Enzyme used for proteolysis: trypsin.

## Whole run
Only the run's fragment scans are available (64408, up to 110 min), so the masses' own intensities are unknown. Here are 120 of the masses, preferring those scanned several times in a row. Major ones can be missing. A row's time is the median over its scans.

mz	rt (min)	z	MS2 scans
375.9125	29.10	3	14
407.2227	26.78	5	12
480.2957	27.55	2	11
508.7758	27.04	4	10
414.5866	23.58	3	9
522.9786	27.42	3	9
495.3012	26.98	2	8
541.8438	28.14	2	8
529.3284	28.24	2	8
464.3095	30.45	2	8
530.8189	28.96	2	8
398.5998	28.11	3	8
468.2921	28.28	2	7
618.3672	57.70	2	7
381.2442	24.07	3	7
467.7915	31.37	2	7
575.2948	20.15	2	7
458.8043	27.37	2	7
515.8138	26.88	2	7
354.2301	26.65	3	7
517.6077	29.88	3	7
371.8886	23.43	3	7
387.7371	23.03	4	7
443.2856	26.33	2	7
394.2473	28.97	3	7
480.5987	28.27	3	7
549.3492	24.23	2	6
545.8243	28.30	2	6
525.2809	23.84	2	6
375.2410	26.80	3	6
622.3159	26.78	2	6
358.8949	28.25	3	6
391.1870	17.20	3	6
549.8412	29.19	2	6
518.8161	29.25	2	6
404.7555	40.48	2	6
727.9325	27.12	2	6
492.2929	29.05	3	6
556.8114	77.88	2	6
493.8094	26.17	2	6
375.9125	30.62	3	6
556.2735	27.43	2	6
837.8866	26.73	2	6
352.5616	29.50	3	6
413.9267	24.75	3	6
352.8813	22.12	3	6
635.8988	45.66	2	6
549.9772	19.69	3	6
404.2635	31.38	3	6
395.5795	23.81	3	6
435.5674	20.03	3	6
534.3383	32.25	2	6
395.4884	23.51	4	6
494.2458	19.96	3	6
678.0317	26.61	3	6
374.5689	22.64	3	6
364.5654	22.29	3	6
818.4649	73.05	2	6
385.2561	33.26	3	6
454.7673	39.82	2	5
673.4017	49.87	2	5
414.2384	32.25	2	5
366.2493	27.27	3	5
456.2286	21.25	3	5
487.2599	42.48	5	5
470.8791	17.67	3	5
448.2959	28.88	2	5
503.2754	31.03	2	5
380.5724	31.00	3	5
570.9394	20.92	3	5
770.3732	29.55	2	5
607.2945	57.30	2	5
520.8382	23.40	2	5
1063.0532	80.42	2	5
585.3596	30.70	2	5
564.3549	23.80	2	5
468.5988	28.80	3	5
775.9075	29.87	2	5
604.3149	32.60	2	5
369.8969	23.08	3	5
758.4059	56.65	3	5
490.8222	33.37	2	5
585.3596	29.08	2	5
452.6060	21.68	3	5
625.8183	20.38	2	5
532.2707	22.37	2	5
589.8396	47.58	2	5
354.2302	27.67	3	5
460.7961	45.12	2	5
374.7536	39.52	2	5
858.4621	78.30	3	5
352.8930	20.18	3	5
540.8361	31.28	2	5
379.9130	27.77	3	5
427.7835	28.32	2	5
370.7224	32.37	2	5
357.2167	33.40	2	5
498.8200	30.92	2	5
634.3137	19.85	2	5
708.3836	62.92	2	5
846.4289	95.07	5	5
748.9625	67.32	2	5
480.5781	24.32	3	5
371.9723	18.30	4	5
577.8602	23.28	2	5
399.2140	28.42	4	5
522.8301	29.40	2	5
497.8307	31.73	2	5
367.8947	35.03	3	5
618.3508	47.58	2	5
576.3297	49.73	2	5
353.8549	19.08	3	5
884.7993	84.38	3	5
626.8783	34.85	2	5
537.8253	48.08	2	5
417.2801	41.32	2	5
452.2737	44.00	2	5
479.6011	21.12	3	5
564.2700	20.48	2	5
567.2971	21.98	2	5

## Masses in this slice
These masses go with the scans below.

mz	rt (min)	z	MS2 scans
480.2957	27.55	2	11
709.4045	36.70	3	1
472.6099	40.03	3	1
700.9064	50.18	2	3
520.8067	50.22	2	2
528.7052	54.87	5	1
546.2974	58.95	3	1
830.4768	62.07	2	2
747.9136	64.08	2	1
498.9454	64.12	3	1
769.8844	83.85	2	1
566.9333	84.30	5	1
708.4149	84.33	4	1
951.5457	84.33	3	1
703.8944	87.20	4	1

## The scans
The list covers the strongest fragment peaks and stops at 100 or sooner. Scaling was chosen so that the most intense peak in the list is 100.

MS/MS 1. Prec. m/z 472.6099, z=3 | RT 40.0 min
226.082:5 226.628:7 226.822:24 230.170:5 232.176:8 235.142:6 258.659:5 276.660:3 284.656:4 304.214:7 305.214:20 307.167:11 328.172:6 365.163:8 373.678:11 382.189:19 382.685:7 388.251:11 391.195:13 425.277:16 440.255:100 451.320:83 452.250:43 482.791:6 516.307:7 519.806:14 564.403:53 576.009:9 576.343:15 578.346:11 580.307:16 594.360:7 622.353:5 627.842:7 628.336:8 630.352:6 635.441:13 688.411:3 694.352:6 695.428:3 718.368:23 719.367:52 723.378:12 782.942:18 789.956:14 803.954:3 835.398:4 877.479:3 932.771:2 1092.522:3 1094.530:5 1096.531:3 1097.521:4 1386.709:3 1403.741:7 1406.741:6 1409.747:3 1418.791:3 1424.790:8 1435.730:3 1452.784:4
Candidate: (tmtpro)-M(ox)QNSALK(tmtpro)
Confidence: almost certain, 99%
Peak annotations:
- whole tag, 305.214
- y1, 451.320
- b1, 452.250
- y6^2+, 482.791
- b2-CH4SO, 516.307
- y2, 564.403
- b2, 580.307
- b3-CH4SO, 630.352
- y3, 635.441
- b3, 694.352
- b5-NH3, 835.398

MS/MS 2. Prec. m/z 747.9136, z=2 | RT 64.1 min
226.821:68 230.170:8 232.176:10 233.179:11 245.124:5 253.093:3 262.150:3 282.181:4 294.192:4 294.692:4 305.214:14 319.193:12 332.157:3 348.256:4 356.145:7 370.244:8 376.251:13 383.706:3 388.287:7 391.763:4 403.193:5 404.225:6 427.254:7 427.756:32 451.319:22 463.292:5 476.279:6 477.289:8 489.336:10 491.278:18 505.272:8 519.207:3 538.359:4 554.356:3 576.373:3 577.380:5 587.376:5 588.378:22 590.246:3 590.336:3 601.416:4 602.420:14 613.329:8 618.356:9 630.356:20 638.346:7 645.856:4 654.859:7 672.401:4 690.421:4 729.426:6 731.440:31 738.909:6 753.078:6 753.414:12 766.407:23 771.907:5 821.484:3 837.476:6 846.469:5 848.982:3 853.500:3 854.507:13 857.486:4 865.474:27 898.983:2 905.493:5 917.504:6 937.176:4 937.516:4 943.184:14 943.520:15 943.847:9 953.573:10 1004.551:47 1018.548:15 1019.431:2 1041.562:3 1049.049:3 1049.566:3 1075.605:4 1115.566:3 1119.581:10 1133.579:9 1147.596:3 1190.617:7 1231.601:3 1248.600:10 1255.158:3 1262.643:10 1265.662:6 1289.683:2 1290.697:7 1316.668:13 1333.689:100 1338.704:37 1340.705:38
Candidate: (tmtpro)-ADFQVPIASSR
Confidence: almost certain, 99%
Peak annotations:
- y2-NH3, 245.124
- y2, 262.150
- int. PIA, 282.181
- whole tag, 305.214
- y3-NH3, 332.157
- a1, 348.256
- b1, 376.251
- y4-NH3, 403.193
- b2, 491.278
- y6-NH3, 613.329
- y6, 630.356
- b3, 638.346
- y7, 729.426
- precursor-H2O^2+, 738.909
- b4, 766.407
- a5, 837.476
- y8, 857.486
- b5, 865.474
- y9, 1004.551
- b7, 1075.605
- y10, 1119.581
Probably mixed in: (tmtpro)-ALIHDVPEEYAIHK(tmtpro) (3+, m/z 748.43): y1 451.319, b2 489.336, y2 588.378, b3 602.420, b5 854.507, b6 953.573, y8 1290.697

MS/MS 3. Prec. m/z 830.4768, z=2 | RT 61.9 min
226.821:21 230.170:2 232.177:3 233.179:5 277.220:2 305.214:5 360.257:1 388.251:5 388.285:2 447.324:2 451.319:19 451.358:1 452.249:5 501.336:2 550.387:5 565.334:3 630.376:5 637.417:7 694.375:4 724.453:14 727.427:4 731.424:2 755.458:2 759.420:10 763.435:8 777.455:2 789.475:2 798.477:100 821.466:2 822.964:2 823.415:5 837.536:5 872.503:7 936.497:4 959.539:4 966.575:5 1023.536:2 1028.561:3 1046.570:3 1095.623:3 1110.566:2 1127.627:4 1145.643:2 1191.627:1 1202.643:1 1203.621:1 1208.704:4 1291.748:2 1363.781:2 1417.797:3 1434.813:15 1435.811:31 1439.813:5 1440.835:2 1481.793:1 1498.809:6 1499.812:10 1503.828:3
Candidate: (tmtpro)-M(ox)LEEISSVK(tmtpro)
Confidence: almost certain, 99%
Peak annotations:
- whole tag, 305.214
- y1, 451.319
- b1, 452.249
- b2-CH4SO, 501.336
- y2, 550.387
- b2, 565.334
- b3-CH4SO, 630.376
- y3, 637.417
- b3, 694.375
- y4, 724.453
- b4-CH4SO, 759.420
- precursor-CH4SO^2+, 798.477
- precursor-H2O^2+, 821.466
- b4, 823.415
- y5, 837.536
- b5-CH4SO, 872.503
- b5, 936.497
- b6-CH4SO, 959.539
- y6, 966.575
- b6, 1023.536
- b7-CH4SO, 1046.570
- y7, 1095.623
- b7, 1110.566
- b8-H2O, 1191.627
- y8, 1208.704

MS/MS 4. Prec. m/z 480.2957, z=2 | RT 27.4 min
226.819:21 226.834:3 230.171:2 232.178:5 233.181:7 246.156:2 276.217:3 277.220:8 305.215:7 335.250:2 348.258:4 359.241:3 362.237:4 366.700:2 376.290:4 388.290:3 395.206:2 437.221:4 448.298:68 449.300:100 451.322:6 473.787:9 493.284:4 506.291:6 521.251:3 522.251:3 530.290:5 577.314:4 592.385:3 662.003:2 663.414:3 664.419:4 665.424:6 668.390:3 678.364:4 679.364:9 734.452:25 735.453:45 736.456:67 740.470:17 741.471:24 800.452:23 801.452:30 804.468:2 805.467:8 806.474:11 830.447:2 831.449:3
Candidate: not identified

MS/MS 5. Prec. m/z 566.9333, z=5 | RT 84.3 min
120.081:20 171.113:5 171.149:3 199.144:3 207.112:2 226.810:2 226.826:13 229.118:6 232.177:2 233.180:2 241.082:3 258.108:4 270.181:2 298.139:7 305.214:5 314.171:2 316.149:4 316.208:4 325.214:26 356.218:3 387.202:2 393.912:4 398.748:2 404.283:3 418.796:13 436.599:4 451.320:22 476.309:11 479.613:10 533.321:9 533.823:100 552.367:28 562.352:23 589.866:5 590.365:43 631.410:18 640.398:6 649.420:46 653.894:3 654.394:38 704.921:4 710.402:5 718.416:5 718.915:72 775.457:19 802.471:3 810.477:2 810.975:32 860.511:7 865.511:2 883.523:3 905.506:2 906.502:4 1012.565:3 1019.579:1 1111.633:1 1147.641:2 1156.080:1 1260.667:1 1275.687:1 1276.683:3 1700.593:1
Candidate: (tmtpro)-VK(tmtpro)DDLQELAVVESFPTK(tmtpro)
Confidence: almost certain, 99%
Peak annotations:
- immonium F, 120.081
- int. AV, 171.113
- int. VV-CO, 171.149
- int. VV, 199.144
- int. DL, 229.118
- int. QE, 258.108
- int. AVV, 270.181
- int. VES-H2O, 298.139
- whole tag, 305.214
- int. ELA, 314.171
- int. VES, 316.149
- y3-H2O^2+, 316.208
- y3^2+, 325.214
- y4^2+, 398.748
- b1, 404.283
- b2^2+, 418.796
- y1, 451.320
- b3^2+, 476.309
- b4^2+, 533.823
- y2, 552.367
- b5^2+, 590.365
- y3-H2O, 631.410
- y3, 649.420
- b6^2+, 654.394
- b7-NH3^2+, 710.402
- b7^2+, 718.915
- b8^2+, 775.457
- b9^2+, 810.975
- b10^2+, 860.511
- y5-H2O, 865.511
- y5, 883.523
- y6, 1012.565
- y7, 1111.633

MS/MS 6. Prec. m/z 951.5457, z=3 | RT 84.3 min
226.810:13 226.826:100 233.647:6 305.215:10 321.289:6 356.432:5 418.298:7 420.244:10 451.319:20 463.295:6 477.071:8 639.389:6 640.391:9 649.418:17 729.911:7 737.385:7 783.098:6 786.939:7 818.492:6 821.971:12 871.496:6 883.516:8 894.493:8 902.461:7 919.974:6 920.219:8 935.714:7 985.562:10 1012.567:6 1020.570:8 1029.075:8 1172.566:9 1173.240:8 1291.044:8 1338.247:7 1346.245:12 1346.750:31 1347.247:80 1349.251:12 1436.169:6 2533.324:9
Compared with scan 5, this peptide measures about 21.99 Da heavier. Recurring here: scan 5's y1, y3, y5 and y6. Moved by the same mass, divided by the ion's charge: scan 5's b7^2+ to 729.911, b9^2+ to 821.971, b10^2+ to 871.496.
Candidate: (tmtpro)-VK(tmtpro)DDLQELAVVESFPTK(tmtpro) plus a sodium ion in place of a proton (+21.982 Da), site not determined
Confidence: highly likely, 90%
Peak annotations:
- whole tag, 305.215
- y1, 451.319
- y3, 649.418
- b7^2+, 729.911
- b9^2+, 821.971
- b10^2+, 871.496
- y5, 883.516
- b12^2+, 985.562
- y6, 1012.567
- b13-NH3^2+, 1020.570
- b13^2+, 1029.075

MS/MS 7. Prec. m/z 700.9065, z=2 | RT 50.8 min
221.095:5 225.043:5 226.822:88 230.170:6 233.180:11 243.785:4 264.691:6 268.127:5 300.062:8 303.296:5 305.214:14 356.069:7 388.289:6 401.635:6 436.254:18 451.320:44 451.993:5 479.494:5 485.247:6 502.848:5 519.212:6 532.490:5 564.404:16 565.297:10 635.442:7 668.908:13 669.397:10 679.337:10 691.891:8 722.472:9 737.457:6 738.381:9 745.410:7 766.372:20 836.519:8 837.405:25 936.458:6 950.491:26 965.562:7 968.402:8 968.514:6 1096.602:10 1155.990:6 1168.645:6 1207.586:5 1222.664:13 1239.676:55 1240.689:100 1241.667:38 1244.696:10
Relative to scan 1, the neutral mass is about 15.01 Da lighter. Recurring here: that scan's y1, y2 and y3. Shifted by that mass: scan 1's b2 to 565.297, b3 to 679.337.
Candidate: (tmtpro)-MQ(deam)NSALK(tmtpro)
Confidence: almost certain, 99%
Peak annotations:
- whole tag, 305.214
- b1, 436.254
- y1, 451.320
- y2, 564.404
- b2, 565.297
- y3, 635.442
- b3, 679.337
- y4, 722.472
- a4, 738.381
- b4, 766.372
- y5, 836.519
- b5, 837.405
- b6, 950.491
- y6, 965.562

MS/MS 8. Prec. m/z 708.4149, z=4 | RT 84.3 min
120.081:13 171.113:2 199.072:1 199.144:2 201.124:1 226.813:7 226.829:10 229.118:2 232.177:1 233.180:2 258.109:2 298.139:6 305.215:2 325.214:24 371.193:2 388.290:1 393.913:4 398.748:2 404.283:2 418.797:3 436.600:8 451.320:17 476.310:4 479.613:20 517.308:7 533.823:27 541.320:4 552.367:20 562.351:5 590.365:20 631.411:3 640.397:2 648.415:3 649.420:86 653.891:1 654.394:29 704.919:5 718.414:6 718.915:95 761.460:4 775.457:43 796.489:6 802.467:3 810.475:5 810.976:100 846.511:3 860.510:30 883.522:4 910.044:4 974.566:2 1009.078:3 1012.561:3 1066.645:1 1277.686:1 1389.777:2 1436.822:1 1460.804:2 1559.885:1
Same neutral mass as scan 5, at another charge and at about the same time. Shared peaks include scan 5's b10^2+, y1, y2, y3, y3^2+, y4^2+, y5 and y6.
Candidate: (tmtpro)-VK(tmtpro)DDLQELAVVESFPTK(tmtpro)
Confidence: almost certain, 99%
Peak annotations:
- immonium F, 120.081
- int. AV, 171.113
- int. VV, 199.144
- int. DL-CO, 201.124
- int. DL, 229.118
- int. QE, 258.109
- whole tag, 305.215
- y3^2+, 325.214
- int. LQE, 371.193
- y4^2+, 398.748
- b1, 404.283
- b2^2+, 418.797
- y1, 451.320
- b3^2+, 476.310
- b4^2+, 533.823
- y2, 552.367
- b5^2+, 590.365
- y3-H2O, 631.411
- y3, 649.420
- b6^2+, 654.394
- b7^2+, 718.915
- b8^2+, 775.457
- y4, 796.489
- b9-NH3^2+, 802.467
- b9^2+, 810.976
- b10^2+, 860.510
- y5, 883.522
- b11^2+, 910.044
- b12^2+, 974.566
- b13-H2O^2+, 1009.078
- y6, 1012.561
- b4, 1066.645
- b7, 1436.822

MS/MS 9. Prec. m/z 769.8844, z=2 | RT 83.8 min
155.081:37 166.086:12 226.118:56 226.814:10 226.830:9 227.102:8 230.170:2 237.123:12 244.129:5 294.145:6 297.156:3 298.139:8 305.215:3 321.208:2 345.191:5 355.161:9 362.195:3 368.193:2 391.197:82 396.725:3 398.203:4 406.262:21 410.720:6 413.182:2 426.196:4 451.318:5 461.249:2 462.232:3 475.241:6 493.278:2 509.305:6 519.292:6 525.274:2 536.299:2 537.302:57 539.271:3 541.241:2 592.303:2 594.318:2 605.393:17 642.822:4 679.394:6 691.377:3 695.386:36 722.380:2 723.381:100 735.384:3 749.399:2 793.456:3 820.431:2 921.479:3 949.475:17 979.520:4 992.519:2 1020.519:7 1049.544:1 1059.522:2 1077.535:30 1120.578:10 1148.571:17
Candidate: (tmtpro)-TMWPEAGAPGAF
Confidence: almost certain, 99%
Peak annotations:
- int. PG, 155.081
- y1, 166.086
- int. GAP, 226.118
- int. PE, 227.102
- y2, 237.123
- y3, 294.145
- int. AGAP, 297.156
- int. PEA, 298.139
- whole tag, 305.215
- int. PEAG, 355.161
- y4, 391.197
- b1, 406.262
- int. WPE, 413.182
- int. PEAGA, 426.196
- y5, 462.232
- a2, 509.305
- b2-H2O, 519.292
- b2, 537.302
- a3, 695.386
- b3, 723.381
- b4, 820.431
- a5, 921.479
- b5, 949.475
- a6, 992.519
- b6, 1020.519
- a7, 1049.544
- b7-H2O, 1059.522
- b7, 1077.535
- a8, 1120.578
- b8, 1148.571

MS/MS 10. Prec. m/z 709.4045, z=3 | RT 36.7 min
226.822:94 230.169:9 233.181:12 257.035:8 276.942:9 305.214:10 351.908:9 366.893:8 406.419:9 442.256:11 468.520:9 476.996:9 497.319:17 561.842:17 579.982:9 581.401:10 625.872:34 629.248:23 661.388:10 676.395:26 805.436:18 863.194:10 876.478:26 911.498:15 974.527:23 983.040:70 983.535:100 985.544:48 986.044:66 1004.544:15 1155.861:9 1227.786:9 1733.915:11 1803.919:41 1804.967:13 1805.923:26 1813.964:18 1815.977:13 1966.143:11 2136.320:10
Candidate: (tmtpro)-K(tmtpro)QQEQAEGN(-nh3)AK(tmtpro)
Confidence: more likely than not, 70%
Peak annotations:
- whole tag, 305.214
- b3^2+, 497.319
- b4^2+, 561.842
- b5^2+, 625.872
- b6^2+, 661.388
- y4, 676.395
- y5, 805.436
- y6, 876.478
- y7, 1004.544

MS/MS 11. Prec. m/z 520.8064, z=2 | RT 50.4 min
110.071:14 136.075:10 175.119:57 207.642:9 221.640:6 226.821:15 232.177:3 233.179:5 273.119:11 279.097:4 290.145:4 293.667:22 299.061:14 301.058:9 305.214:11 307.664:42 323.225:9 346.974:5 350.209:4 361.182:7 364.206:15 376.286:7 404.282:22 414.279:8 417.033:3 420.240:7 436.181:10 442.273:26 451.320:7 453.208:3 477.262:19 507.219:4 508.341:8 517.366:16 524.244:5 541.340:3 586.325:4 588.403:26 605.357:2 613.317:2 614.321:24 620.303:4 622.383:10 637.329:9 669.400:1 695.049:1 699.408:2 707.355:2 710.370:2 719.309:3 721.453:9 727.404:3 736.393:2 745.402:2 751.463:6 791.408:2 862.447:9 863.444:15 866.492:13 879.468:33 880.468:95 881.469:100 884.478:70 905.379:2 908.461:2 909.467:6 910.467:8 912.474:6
Candidate: unknown

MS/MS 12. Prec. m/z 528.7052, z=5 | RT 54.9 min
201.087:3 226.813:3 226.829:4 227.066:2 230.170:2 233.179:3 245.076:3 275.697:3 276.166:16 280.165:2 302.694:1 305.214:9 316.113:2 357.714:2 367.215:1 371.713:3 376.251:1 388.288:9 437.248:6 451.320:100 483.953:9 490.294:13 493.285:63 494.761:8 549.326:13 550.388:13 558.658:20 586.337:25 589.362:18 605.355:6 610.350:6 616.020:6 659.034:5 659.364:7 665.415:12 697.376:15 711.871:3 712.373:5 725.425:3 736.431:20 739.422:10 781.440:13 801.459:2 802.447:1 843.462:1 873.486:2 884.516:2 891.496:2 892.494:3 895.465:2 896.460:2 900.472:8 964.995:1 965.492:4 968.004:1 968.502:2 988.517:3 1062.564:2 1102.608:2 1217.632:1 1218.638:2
Candidate: (tmtpro)-NAVFHDGK(tmtpro)PVTAEDVK(tmtpro)
Confidence: almost certain, 99%
Peak annotations:
- int. AE, 201.087
- int. ED-H2O, 227.066
- int. ED, 245.076
- y2^2+, 275.697
- whole tag, 305.214
- int. AED, 316.113
- b5^2+, 437.248
- y1, 451.320
- b2, 490.294
- b8^3+, 493.285
- b6^2+, 494.761
- y2, 550.388
- b10^3+, 558.658
- b3, 589.362
- int. DGK(tmtpro), 605.355
- b12^3+, 616.020
- b13^3+, 659.034
- b13^3+ iso1, 659.364
- y3, 665.415
- b14^3+, 697.376
- b4, 736.431
- b8^2+, 739.422
- b5, 873.486
- b6, 988.517
- y15-NH3^2+, 1102.608

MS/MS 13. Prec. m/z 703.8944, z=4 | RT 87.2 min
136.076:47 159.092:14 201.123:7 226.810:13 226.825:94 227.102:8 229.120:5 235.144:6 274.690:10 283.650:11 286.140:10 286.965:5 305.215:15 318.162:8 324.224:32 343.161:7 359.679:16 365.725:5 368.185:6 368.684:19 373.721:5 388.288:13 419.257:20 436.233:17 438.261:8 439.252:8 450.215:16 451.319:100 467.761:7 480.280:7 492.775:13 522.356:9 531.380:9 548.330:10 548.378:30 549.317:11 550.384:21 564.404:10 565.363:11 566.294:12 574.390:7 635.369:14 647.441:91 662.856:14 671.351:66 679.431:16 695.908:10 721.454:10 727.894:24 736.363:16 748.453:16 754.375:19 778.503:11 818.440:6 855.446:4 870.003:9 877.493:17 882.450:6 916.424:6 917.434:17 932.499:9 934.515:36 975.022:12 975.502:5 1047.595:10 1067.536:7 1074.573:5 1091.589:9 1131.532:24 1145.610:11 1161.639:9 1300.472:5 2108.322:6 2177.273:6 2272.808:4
Candidate: (tmtpro)-SGVSLEGINYLDGGISDAIPVK(tmtpro)
Confidence: highly likely, 90%
Peak annotations:
- immonium Y, 136.076
- int. LDG, 286.140
- whole tag, 305.215
- y3^2+, 324.224
- int. LDGG, 343.161
- y1, 451.319
- b3, 548.330
- y2, 550.384
- b4, 635.369
- y3, 647.441
- b5, 748.453
- b6, 877.493
- b7, 934.515
- b8, 1047.595
- b9, 1161.639

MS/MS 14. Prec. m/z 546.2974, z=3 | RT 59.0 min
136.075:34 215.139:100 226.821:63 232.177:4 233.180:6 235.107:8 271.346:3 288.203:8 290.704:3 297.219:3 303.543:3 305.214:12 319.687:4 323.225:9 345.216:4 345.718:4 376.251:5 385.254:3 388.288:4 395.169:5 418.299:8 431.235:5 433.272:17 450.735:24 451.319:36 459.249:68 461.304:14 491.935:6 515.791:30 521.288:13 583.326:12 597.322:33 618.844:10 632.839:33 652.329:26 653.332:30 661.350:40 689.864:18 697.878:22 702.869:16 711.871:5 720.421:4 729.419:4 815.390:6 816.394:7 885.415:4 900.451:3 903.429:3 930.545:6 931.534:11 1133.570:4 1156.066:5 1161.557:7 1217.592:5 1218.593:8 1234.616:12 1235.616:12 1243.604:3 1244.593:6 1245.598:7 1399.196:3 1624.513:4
Candidate: (tmtpro)-GHRFDIYAGTPV
Confidence: more likely than not, 80%
Peak annotations:
- immonium Y, 136.075
- y2, 215.139
- int. YA, 235.107
- whole tag, 305.214
- b3-NH3^2+, 319.687
- b5-NH3^2+, 450.735
- b5^2+, 459.249
- b6^2+, 515.791
- b7^2+, 597.322
- b8^2+, 632.839
- b9^2+, 661.350
- b10-H2O^2+, 702.869
- b10^2+, 711.871

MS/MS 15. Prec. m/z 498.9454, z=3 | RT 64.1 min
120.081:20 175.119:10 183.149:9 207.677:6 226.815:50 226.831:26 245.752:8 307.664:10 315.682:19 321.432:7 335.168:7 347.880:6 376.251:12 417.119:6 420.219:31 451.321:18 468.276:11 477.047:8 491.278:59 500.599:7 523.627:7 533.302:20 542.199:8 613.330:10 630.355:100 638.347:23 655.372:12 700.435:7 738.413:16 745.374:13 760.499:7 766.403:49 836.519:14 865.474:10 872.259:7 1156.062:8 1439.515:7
Same neutral mass as scan 2, in a different charge state and at about the same time. Shared peaks include that scan's b1, b2, b3, b4, b5 and y6.
Candidate: (tmtpro)-ADFQVPIASSR
Confidence: almost certain, 99%
Peak annotations:
- immonium F, 120.081
- y1, 175.119
- y6^2+, 315.682
- b1, 376.251
- y4, 420.219
- b2, 491.278
- y5, 533.302
- y6-NH3, 613.330
- y6, 630.355
- b3, 638.347
- a4, 738.413
- b4, 766.403
- b5, 865.474

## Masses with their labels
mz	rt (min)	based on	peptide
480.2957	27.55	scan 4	unknown
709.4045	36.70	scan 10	(tmtpro)-K(tmtpro)QQEQAEGN(-nh3)AK(tmtpro) (uncertain)
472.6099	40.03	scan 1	(tmtpro)-M(ox)QNSALK(tmtpro)
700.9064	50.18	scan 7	(tmtpro)-MQ(deam)NSALK(tmtpro)
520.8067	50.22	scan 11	unknown
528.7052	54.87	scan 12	(tmtpro)-NAVFHDGK(tmtpro)PVTAEDVK(tmtpro)
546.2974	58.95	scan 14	(tmtpro)-GHRFDIYAGTPV (uncertain)
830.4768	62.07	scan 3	(tmtpro)-M(ox)LEEISSVK(tmtpro)
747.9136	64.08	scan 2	(tmtpro)-ADFQVPIASSR
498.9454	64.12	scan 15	(tmtpro)-ADFQVPIASSR
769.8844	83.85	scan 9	(tmtpro)-TMWPEAGAPGAF
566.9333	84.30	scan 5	(tmtpro)-VK(tmtpro)DDLQELAVVESFPTK(tmtpro)
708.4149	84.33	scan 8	(tmtpro)-VK(tmtpro)DDLQELAVVESFPTK(tmtpro)
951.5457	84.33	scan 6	(tmtpro)-VK(tmtpro)DDLQELAVVESFPTK(tmtpro), carrying a sodium ion in place of a proton (+21.982 Da) at an undetermined site
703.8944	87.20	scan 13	(tmtpro)-SGVSLEGINYLDGGISDAIPVK(tmtpro)